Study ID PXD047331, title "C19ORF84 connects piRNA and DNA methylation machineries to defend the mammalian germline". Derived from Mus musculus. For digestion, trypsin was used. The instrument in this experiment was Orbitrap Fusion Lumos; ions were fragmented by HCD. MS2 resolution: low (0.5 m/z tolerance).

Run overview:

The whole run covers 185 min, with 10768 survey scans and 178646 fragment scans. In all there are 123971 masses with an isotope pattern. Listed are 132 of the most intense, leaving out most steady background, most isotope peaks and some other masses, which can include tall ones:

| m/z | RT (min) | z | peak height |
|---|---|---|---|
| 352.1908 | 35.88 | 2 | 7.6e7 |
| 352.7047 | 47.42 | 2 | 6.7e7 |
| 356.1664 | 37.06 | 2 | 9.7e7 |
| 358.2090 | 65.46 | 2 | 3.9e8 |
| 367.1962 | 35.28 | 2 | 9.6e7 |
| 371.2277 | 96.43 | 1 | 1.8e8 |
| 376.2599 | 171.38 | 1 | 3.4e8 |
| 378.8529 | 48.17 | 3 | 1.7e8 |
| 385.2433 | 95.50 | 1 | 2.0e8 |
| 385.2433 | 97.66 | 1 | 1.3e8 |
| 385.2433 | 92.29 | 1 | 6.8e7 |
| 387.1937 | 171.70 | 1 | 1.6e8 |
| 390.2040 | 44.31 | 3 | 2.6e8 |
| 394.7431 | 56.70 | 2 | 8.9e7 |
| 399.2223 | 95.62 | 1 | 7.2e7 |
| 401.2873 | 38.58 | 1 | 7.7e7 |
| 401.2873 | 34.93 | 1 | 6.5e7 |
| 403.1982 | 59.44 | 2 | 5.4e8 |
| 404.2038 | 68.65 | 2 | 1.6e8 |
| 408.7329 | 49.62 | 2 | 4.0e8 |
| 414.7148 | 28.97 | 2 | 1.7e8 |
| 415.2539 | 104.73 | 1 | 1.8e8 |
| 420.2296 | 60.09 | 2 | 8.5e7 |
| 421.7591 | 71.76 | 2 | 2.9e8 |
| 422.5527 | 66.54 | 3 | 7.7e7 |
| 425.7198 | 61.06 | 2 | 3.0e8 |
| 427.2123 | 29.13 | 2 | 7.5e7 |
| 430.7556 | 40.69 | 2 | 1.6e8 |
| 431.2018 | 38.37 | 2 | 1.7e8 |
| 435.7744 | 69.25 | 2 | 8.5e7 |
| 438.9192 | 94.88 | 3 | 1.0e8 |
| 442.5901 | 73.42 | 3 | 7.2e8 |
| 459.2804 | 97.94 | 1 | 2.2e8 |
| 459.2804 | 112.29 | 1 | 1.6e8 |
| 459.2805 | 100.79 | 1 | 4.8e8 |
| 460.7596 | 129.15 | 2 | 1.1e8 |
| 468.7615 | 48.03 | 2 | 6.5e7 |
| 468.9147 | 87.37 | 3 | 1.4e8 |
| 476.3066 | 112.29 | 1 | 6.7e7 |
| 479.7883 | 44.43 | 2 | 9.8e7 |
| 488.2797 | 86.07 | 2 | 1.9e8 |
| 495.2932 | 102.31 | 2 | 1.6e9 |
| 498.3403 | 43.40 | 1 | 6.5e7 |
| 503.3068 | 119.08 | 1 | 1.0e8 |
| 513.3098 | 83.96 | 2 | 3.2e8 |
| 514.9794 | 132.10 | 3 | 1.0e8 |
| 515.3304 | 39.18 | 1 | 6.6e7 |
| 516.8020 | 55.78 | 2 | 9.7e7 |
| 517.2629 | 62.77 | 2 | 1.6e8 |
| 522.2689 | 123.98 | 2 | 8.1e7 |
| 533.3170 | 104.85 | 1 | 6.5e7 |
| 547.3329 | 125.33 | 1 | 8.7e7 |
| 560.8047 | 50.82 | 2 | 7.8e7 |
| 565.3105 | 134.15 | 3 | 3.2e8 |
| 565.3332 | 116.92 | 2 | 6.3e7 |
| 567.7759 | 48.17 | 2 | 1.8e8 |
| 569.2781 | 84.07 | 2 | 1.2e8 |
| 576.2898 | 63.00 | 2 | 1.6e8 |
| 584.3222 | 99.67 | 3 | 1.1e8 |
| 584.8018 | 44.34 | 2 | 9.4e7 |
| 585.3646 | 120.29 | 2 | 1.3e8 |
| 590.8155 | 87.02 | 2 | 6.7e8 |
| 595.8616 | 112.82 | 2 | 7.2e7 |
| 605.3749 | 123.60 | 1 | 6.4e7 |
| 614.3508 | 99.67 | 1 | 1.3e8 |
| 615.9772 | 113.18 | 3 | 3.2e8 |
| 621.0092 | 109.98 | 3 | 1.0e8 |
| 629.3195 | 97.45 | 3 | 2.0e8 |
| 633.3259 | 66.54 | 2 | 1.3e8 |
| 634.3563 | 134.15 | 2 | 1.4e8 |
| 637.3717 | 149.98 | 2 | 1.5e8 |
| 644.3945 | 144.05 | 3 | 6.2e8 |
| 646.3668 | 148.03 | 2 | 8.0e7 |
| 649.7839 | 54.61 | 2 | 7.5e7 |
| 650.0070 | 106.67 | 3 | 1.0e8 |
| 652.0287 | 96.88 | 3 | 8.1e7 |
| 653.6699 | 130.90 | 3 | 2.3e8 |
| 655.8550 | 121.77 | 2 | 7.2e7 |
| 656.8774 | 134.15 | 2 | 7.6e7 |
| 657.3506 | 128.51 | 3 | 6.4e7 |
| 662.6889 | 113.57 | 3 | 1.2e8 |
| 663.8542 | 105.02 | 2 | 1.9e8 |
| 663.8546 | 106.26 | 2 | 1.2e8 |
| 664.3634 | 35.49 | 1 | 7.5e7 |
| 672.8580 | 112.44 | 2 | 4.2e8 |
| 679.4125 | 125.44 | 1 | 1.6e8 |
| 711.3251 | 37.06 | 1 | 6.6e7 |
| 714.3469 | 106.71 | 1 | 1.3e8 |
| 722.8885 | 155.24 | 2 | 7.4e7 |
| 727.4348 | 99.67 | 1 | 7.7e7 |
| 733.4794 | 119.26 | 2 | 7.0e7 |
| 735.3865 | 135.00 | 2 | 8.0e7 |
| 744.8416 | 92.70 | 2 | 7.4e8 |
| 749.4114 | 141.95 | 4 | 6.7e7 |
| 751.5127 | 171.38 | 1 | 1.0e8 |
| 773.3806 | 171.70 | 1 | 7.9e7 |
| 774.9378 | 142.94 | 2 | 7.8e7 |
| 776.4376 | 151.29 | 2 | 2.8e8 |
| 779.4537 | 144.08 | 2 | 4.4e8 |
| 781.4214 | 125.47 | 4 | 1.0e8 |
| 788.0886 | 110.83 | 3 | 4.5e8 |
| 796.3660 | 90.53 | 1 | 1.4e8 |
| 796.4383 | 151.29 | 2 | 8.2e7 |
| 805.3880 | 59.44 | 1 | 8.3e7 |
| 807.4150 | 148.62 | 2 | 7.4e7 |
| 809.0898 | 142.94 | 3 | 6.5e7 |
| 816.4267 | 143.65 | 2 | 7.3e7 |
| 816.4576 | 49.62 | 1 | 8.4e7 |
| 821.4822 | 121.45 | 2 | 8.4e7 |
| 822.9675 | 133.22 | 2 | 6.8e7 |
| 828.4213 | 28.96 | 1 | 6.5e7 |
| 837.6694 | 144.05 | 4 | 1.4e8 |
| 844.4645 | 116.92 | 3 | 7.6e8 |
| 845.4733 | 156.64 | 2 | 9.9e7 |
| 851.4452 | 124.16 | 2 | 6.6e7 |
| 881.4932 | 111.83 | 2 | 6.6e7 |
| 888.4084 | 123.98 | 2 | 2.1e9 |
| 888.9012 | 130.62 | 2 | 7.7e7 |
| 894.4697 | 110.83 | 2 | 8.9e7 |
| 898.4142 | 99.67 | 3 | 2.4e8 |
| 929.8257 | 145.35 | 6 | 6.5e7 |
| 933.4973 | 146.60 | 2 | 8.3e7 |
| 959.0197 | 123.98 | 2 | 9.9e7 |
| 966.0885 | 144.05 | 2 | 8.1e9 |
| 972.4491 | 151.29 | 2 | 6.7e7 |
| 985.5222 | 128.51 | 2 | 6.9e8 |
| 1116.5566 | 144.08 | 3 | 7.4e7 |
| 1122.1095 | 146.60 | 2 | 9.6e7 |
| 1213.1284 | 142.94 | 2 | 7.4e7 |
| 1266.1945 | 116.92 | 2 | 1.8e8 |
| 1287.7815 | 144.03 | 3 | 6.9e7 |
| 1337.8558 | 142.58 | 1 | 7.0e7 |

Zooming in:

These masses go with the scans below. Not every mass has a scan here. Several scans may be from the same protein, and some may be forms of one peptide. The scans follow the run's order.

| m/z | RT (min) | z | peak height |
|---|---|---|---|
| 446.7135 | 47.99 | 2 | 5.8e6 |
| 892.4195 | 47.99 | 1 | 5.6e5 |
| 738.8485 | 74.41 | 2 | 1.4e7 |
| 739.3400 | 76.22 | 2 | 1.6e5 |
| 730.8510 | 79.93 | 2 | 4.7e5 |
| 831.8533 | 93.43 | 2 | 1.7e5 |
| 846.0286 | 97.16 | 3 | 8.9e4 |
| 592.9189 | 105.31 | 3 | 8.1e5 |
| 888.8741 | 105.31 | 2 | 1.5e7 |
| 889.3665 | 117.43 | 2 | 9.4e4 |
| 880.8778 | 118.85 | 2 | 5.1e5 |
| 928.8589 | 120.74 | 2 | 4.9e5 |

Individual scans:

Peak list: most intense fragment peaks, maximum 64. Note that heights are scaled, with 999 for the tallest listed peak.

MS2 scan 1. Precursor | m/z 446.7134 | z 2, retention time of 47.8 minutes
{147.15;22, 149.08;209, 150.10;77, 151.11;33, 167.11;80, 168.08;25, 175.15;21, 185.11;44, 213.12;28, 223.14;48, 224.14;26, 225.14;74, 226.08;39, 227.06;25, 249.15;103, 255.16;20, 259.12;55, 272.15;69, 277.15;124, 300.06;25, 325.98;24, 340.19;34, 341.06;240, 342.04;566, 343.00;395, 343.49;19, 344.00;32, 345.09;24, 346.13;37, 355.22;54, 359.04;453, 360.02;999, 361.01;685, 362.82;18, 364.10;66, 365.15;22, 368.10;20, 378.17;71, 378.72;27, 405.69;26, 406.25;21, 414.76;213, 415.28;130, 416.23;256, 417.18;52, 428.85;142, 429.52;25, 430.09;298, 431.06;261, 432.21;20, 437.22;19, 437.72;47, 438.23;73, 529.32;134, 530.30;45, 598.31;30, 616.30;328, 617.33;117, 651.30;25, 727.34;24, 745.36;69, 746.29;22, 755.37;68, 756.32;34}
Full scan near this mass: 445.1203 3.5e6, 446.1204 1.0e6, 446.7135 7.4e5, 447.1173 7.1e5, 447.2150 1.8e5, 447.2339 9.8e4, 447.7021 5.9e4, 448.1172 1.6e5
Explained peaks: y1+ (175.15), a2+ (249.15), y2-NH3+ (255.16), b2-H2O+ (259.12), y2+ (272.15), b2+ (277.15), b3-H2O+ (346.13), y3+ (359.04), b3+ (364.10), b3+ M+1 (365.15), y4+ (416.23), y4+ M+1 (417.18), y5+ (529.32), y5+ M+1 (530.30), y6-H2O+ (598.31), y6+ (616.30), y6+ M+1 (617.33), y7-H2O+ (727.34), y7+ (745.36), y7+ M+1 (746.29)
Peptide call: M[+15.9949]ESLGSPR, 0.99

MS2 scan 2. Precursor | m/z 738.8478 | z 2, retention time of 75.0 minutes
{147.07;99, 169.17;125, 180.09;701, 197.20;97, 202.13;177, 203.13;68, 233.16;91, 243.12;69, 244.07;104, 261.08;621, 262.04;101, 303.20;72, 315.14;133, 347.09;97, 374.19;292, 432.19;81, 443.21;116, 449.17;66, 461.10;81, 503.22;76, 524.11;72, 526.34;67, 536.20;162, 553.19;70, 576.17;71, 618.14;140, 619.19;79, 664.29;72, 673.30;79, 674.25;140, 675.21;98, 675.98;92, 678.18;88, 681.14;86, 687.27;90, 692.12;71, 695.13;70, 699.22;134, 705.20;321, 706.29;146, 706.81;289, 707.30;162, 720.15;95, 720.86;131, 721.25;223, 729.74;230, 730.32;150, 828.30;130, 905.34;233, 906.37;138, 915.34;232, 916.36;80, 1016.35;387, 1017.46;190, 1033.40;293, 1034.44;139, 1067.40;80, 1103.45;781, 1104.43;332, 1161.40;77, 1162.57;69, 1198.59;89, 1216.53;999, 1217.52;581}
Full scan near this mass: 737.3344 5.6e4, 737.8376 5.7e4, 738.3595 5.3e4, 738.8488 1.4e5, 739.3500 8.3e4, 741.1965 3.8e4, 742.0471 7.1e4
Explained peaks: y1+ (147.07), a2+ (233.16), b2-H2O+ (243.12), b2-NH3+ (244.07), b2+ (261.08), y3-H2O+ (303.20), b3+ (374.19), y4-NH3+ (432.19), b4-H2O+ (443.21), y4+ (449.17), b4+ (461.10), y5+ (536.20), y12-H2O++ (673.30), y6+ (699.22), p-H2O++ (729.74), y7+ (828.30), y8+ (915.34), y8+ M+1 (916.36), y9+ (1016.35), y9+ M+1 (1017.46), y10+ (1103.45), y10+ M+1 (1104.43), y11+ (1216.53), y11+ M+1 (1217.52)
Peptide call: LM[+15.9949]LSTSEYSQSSK, 0.99

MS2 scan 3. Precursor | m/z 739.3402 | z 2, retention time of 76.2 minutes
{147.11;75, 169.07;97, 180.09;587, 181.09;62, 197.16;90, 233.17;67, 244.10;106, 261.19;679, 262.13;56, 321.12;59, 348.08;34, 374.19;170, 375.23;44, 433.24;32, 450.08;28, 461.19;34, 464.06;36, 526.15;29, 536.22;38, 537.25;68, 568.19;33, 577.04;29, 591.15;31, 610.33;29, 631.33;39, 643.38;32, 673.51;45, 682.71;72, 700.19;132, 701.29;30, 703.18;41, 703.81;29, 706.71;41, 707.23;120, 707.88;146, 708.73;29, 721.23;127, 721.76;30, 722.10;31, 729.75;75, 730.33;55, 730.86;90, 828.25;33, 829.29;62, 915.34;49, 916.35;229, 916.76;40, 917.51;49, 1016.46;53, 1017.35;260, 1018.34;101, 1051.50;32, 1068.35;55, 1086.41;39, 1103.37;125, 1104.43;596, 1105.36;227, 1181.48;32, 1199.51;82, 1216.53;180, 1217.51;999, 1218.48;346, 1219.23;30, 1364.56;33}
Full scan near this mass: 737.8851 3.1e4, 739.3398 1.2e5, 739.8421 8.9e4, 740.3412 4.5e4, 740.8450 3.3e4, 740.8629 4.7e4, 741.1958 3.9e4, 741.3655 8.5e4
Against scan 2, the neutral mass is about 0.98 Da heavier. The peaks in common include scan 2's b2+, b3+, b4+ and y1+.
Explained peaks: y1+ (147.11), a2+ (233.17), b2-NH3+ (244.10), b2+ (261.19), y3+ (321.12), b3+ (374.19), b3+ M+1 (375.23), b4+ (461.19), y5+ (537.25), b6-H2O+ (631.33), y6+ (700.19), y6+ M+1 (701.29), p-H2O++ (730.33), y7+ (829.29), y8+ (916.35), y9+ (1017.35), y9+ M+1 (1018.34), y10-H2O+ (1086.41), y10+ (1104.43), y10+ M+1 (1105.36), y11-H2O+ (1199.51), a11+ (1216.53), y11+ (1217.51), y11+ M+1 (1218.48), y12+ (1364.56)
Peptide call: LM[+15.9949]LSTSEYSQ[+0.9840]SSK, 0.98

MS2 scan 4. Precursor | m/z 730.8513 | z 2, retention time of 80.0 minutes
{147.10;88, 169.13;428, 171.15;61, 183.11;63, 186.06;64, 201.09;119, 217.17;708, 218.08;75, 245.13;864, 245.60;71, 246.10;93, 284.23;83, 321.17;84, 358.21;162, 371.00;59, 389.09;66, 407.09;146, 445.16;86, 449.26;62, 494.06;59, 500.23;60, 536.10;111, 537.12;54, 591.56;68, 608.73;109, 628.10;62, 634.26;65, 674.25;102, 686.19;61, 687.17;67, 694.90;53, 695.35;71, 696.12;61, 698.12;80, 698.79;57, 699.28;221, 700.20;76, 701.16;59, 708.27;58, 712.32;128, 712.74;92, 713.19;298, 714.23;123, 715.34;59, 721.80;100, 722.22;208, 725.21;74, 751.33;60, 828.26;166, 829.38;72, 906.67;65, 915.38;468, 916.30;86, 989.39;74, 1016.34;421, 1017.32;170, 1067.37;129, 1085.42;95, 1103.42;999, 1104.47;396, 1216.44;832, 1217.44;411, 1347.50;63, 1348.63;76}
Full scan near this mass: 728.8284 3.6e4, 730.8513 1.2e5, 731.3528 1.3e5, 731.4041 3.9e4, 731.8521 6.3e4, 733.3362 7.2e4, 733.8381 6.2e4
Against scan 2, the neutral mass is about 15.99 Da lighter. Recurring here: scan 2's y4+, y5+, y6+, y7+, y8+, y9+, y10+ and y11+. Shifted by that mass: scan 2's b2+ to 245.13, b3+ to 358.21, b4+ to 445.16.
Explained peaks: y1+ (147.10), a2+ (217.17), b2+ (245.13), y3+ (321.17), b3+ (358.21), b4+ (445.16), y4+ (449.26), y5+ (536.10), y11++ (608.73), y12++ (674.25), y6+ (699.28), y6+ M+1 (700.20), p-H2O++ (721.80), y7+ (828.26), y7+ M+1 (829.38), y8+ (915.38), y8+ M+1 (916.30), y9+ (1016.34), y9+ M+1 (1017.32), y10-H2O+ (1085.42), y10+ (1103.42), y10+ M+1 (1104.47), y11+ (1216.44), y11+ M+1 (1217.44), y12+ (1347.50)
Peptide call: LMLSTSEYSQSSK, 0.99

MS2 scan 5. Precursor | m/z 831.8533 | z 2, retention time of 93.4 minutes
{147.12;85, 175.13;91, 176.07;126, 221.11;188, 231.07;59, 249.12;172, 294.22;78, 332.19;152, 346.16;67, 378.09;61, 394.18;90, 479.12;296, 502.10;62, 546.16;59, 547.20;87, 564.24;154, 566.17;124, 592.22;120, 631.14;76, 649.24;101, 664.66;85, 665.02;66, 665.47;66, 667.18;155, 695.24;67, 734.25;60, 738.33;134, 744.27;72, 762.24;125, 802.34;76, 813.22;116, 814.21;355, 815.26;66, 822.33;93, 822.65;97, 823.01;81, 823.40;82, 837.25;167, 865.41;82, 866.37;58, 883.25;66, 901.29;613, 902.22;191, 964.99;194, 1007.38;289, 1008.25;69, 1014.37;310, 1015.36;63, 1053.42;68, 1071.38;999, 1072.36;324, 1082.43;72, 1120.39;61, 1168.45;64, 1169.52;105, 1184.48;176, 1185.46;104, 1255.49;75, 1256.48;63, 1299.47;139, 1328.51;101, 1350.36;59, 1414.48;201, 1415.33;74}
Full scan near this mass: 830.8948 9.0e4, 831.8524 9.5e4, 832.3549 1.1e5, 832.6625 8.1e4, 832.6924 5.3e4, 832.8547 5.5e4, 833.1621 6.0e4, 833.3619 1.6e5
Explained peaks: y1+ (147.12), a2+ (221.11), b2-H2O+ (231.07), b2+ (249.12), b3-H2O+ (346.16), y3+ (394.18), b4+ (479.12), a5+ (564.24), y5+ (566.17), b5+ (592.22), b6-H2O+ (631.14), b6+ (649.24), y6+ (667.18), a7+ (734.25), b7-H2O+ (744.27), b7+ (762.24), y7+ (814.21), y7+ M+1 (815.26), p-H2O++ (822.65), y8-H2O+ (883.25), y8+ (901.29), y8+ M+1 (902.22), y9+ (1014.37), y9+ M+1 (1015.36), y10-H2O+ (1053.42), y10+ (1071.38), y10+ M+1 (1072.36), y11+ (1184.48), y11+ M+1 (1185.46), y12+ (1299.47), a13+ (1328.51), y13+ (1414.48), y13+ M+1 (1415.33)
Peptide call: FTDDLGLSM[+15.9949]TGDSC[+57.0215]K, 0.99

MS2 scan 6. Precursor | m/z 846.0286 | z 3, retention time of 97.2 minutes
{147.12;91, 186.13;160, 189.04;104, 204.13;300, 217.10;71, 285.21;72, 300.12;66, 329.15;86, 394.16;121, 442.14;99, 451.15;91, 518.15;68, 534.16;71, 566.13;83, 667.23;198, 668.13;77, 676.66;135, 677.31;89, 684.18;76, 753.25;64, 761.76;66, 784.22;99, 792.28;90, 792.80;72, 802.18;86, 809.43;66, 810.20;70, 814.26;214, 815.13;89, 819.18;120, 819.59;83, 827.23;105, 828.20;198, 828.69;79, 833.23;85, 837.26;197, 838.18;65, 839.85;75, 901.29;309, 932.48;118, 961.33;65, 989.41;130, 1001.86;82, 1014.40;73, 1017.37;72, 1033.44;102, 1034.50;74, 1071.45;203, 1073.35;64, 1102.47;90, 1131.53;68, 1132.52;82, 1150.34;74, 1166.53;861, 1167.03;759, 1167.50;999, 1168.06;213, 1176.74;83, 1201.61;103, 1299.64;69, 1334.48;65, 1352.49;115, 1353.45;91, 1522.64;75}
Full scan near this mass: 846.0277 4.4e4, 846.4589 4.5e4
Against scan 5, the neutral mass is about 873.37 Da heavier. Recurring here: scan 5's y1+, y3+, y5+, y6+, y7+, y8+, y10+ and y12+. Moved by the same mass: that scan's b4+ to 1352.49 (b12+ here), b6+ to 1522.64 (b14+ here).
Explained peaks: y1+ (147.12), b2+ (189.04), b3-H2O+ (300.12), y3+ (394.16), y8++ (451.15), b5+ (534.16), y5+ (566.13), y6+ (667.23), y6+ M+1 (668.13), b12++ (676.66), b14++ (761.76), b15-H2O++ (809.43), y7+ (814.26), y7+ M+1 (815.13), y8+ (901.29), y18++ (1001.86), y10+ (1071.45), y11-NH3+ (1167.50), y12+ (1299.64), b12-H2O+ (1334.48), b12+ (1352.49), b12+ M+1 (1353.45), b14+ (1522.64)
Peptide call: TSESEPKN[+0.9840]FTDDLGLSM[+15.9949]TGDSC[+57.0215]K, 0.90

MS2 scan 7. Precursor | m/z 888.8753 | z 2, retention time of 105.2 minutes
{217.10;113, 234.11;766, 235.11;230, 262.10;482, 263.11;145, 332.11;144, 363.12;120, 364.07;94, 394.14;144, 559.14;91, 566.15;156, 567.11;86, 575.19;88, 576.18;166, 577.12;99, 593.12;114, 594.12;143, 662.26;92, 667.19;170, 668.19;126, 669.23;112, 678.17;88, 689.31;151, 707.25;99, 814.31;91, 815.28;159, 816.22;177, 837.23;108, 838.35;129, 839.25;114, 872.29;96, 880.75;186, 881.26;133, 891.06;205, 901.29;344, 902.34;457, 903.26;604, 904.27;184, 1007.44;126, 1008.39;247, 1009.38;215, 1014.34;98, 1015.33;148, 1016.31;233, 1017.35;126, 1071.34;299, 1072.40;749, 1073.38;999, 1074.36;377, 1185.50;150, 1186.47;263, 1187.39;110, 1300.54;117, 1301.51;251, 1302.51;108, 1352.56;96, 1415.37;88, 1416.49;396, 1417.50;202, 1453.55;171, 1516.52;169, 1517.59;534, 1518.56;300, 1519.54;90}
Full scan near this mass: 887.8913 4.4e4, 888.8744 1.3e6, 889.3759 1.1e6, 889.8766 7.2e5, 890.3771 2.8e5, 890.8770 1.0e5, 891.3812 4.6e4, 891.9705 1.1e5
Compared with scan 5, this peptide measures about 114.04 Da heavier. Recurring here: scan 5's y3+, y5+, y6+, y7+, y8+, y9+ and y10+. Moved by the same mass: that scan's b2+ to 363.12 (b3+ here), b4+ to 593.12 (b5+ here).
Explained peaks: a2+ (234.11), b2+ (262.10), b3+ (363.12), y3+ (394.14), y5+ (566.15), b5-H2O+ (575.19), b5-NH3+ (576.18), b5+ (593.12), y6+ (667.19), a6+ (678.17), b6-NH3+ (689.31), y7+ (814.31), y8+ (901.29), y9+ (1014.34), y10+ (1071.34), b14-NH3+ (1453.55)
Peptide call: NFTDDLGLSM[+15.9949]TGDSC[+57.0215]K, 0.99

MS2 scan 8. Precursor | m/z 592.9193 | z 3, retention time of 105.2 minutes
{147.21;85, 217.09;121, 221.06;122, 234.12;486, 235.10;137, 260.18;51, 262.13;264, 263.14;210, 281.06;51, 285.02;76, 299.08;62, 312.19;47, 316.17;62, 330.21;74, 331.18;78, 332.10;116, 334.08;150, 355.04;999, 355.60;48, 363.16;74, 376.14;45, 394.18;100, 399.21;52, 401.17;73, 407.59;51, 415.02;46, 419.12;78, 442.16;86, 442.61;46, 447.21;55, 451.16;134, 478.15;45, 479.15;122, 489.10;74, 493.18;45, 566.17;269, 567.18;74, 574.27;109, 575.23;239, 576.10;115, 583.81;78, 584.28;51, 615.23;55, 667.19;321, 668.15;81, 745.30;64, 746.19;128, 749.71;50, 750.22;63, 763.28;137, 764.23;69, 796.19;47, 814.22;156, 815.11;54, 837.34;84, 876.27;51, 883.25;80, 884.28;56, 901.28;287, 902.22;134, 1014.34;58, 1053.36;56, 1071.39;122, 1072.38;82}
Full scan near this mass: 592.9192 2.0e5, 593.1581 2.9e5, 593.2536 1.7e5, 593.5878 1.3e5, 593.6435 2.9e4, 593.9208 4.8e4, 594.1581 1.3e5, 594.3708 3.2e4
The same neutral mass as scan 7, at another charge and at about the same time. Recurring here: that scan's b3+, y3+, y5+, y6+, y7+, y8+, y9+ and y10+.
Explained peaks: a2+ (234.12), b2+ (262.13), y6++ (334.08), b3+ (363.16), y3-H2O+ (376.14), y3+ (394.18), y7++ (407.59), y8-H2O++ (442.16), y8++ (451.16), b4+ (478.15), y5+ (566.17), y5+ M+1 (567.18), b5-H2O+ (575.23), y6+ (667.19), y6+ M+1 (668.15), b7-H2O+ (745.30), b7-NH3+ (746.19), b7+ (763.28), b7+ M+1 (764.23), y7-H2O+ (796.19), y7+ (814.22), y7+ M+1 (815.11), b8+ (876.27), y8-H2O+ (883.25), y8+ (901.28), y8+ M+1 (902.22), y9+ (1014.34), y10-H2O+ (1053.36), y10+ (1071.39), y10+ M+1 (1072.38)
Peptide call: NFTDDLGLSM[+15.9949]TGDSC[+57.0215]K, 0.99

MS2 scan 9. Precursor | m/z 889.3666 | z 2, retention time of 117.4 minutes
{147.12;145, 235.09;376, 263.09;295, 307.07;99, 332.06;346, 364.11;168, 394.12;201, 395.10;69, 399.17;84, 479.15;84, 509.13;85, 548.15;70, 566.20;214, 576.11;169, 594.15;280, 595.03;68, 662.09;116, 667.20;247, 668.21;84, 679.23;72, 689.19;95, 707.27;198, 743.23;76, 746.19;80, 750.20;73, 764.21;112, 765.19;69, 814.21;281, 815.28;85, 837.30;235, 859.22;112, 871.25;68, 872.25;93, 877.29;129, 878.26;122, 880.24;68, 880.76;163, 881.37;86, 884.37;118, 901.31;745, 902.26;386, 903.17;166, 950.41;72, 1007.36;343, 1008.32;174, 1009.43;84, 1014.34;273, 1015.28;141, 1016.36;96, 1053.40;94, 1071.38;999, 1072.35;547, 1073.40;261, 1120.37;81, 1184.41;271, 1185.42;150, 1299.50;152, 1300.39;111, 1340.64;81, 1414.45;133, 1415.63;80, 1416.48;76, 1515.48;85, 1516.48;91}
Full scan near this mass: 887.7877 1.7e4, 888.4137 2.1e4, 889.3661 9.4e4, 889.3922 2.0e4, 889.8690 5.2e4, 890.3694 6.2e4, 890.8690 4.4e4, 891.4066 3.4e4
Relative to scan 8, this peptide measures about 0.98 Da heavier. Recurring here: that scan's y3+, y5+, y6+, y7+, y8+, y9+ and y10+.
Explained peaks: y1+ (147.12), a2+ (235.09), b2+ (263.09), y2+ (307.07), b3+ (364.11), y3+ (394.12), y3+ M+1 (395.10), b4+ (479.15), y4+ (509.13), y5-H2O+ (548.15), y5+ (566.20), b5-H2O+ (576.11), b5+ (594.15), b5+ M+1 (595.03), y6+ (667.20), y6+ M+1 (668.21), a6+ (679.23), b6-H2O+ (689.19), b6+ (707.27), b7-H2O+ (746.19), b7+ (764.21), b7+ M+1 (765.19), y7+ (814.21), y7+ M+1 (815.28), b8+ (877.29), p-H2O++ (880.24), y8+ (901.31), y8+ M+1 (902.26), y9+ (1014.34), y9+ M+1 (1015.28), y10-H2O+ (1053.40), y10+ (1071.38), y10+ M+1 (1072.35), y11+ (1184.41), y11+ M+1 (1185.42), y12+ (1299.50), y12+ M+1 (1300.39), y13+ (1414.45), y13+ M+1 (1415.63), y14+ (1515.48), y14+ M+1 (1516.48)
Peptide call: N[+0.9840]FTDDLGLSM[+15.9949]TGDSC[+57.0215]K, 0.99

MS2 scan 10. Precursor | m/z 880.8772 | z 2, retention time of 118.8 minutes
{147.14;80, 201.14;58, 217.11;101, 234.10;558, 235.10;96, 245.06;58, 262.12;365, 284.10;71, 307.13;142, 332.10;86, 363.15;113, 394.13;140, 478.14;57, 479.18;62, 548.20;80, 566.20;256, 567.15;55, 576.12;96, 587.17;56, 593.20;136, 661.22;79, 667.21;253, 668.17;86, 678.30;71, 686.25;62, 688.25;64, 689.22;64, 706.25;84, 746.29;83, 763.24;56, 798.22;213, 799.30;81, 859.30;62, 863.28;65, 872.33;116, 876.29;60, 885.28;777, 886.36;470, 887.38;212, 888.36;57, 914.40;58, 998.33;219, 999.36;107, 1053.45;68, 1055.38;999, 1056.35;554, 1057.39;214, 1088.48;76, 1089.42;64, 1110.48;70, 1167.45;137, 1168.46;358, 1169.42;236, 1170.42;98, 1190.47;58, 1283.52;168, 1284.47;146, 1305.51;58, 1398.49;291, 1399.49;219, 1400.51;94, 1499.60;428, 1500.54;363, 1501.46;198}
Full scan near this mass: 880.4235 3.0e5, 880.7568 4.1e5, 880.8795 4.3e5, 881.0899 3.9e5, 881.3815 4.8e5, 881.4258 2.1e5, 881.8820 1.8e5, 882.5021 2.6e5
Compared with scan 7, the neutral mass is about 16.00 Da lighter. Shared peaks include that scan's b2+, b3+, b5+, y3+, y5+ and y6+. Moved by the same mass: scan 7's y7+ to 798.22, y8+ to 885.28, y9+ to 998.33, y10+ to 1055.38.
Explained peaks: y1+ (147.14), a2+ (234.10), b2-NH3+ (245.06), b2+ (262.12), y2+ (307.13), b3+ (363.15), y3+ (394.13), b4+ (478.14), y5-H2O+ (548.20), y5+ (566.20), y5+ M+1 (567.15), b5-NH3+ (576.12), b5+ (593.20), y6+ (667.21), y6+ M+1 (668.17), a6+ (678.30), b6-H2O+ (688.25), b6-NH3+ (689.22), b6+ (706.25), b7-NH3+ (746.29), b7+ (763.24), y7+ (798.22), y7+ M+1 (799.30), b8-NH3+ (859.30), b8+ (876.29), y8+ (885.28), y8+ M+1 (886.36), y9+ (998.33), y9+ M+1 (999.36), y10+ (1055.38), y10+ M+1 (1056.35), a11+ (1167.45), y11+ (1168.46), y11+ M+1 (1169.42), y12+ (1283.52), y12+ M+1 (1284.47), y13+ (1398.49), y13+ M+1 (1399.49), y14+ (1499.60), y14+ M+1 (1500.54)
Peptide call: NFTDDLGLSMTGDSC[+57.0215]K, 0.99

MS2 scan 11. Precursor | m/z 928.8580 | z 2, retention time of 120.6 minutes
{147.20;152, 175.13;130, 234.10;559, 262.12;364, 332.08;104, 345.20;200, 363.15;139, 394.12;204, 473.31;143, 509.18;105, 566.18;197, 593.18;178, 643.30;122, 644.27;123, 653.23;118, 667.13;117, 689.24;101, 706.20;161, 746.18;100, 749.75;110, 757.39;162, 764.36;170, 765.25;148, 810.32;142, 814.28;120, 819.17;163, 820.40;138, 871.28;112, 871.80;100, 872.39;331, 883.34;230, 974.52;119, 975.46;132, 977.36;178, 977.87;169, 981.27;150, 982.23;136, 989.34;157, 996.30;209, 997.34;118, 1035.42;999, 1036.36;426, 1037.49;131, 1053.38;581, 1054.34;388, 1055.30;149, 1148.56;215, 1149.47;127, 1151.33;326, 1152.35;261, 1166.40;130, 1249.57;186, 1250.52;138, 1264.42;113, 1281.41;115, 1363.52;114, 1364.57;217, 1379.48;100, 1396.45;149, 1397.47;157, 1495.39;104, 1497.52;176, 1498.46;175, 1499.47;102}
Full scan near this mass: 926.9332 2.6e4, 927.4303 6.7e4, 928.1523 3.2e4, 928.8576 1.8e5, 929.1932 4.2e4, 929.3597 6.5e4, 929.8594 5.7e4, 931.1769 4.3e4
Relative to scan 8, the neutral mass is about 79.97 Da heavier. Recurring here: that scan's b2+, b3+, y3+, y5+, y6+ and y7+. Moved by the same mass: that scan's y8+ to 981.27, y10+ to 1151.33.
Explained peaks: y1+ (147.20), a2+ (234.10), b2+ (262.12), b3-H2O+ (345.20), b3+ (363.15), y3+ (394.12), y4+ (509.18), y5+ (566.18), b5+ (593.18), y6+ (667.13), b6-NH3+ (689.24), b6+ (706.20), b7-NH3+ (746.18), y7+ (814.28), y15++ (871.80), y8-H3PO4+ (883.34), y8+ (981.27), y9-H3PO4+ (996.30), y9-H3PO4+ M+1 (997.34), y10-H3PO4+ (1053.38), y10-H3PO4+ M+1 (1054.34), y10+ (1151.33), y10+ M+1 (1152.35), y11-H3PO4+ (1166.40), y11+ (1264.42), y12-H3PO4+ (1281.41), y12+ (1379.48), y13-H3PO4+ (1396.45), y13-H3PO4+ M+1 (1397.47), y14-H3PO4+ (1497.52), y14-H3PO4+ M+1 (1498.46)
Peptide call: NFTDDLGLS[+79.9663]M[+15.9949]TGDSC[+57.0215]K, 0.98

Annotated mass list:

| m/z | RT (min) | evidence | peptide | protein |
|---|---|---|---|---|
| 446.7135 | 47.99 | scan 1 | M[+15.9949]ESLGSPR | Tp53bp1 |
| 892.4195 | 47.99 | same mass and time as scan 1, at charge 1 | M[+15.9949]ESLGSPR | Tp53bp1 |
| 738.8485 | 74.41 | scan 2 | LM[+15.9949]LSTSEYSQSSK | Tp53bp1 |
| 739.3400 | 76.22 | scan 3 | LM[+15.9949]LSTSEYSQ[+0.9840]SSK | Tp53bp1 |
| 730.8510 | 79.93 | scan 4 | LMLSTSEYSQSSK | Tp53bp1 |
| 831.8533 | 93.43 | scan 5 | FTDDLGLSM[+15.9949]TGDSC[+57.0215]K | Tp53bp1 |
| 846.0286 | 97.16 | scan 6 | TSESEPKN[+0.9840]FTDDLGLSM[+15.9949]TGDSC[+57.0215]K | Tp53bp1 |
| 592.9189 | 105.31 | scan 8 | NFTDDLGLSM[+15.9949]TGDSC[+57.0215]K | Tp53bp1 |
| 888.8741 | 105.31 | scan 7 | NFTDDLGLSM[+15.9949]TGDSC[+57.0215]K | Tp53bp1 |
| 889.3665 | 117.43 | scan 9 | N[+0.9840]FTDDLGLSM[+15.9949]TGDSC[+57.0215]K | Tp53bp1 |
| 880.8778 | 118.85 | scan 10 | NFTDDLGLSMTGDSC[+57.0215]K | Tp53bp1 |
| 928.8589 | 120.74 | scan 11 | NFTDDLGLS[+79.9663]M[+15.9949]TGDSC[+57.0215]K | Tp53bp1 |

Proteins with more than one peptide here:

- Scans 1, 2, 3, 4, 5, 6, 7, 8, 9, 10 and 11: 5 peptides of TP53-binding protein 1 (Tp53bp1, P70399). These scans cover residues 492-535 of its 1969 residues.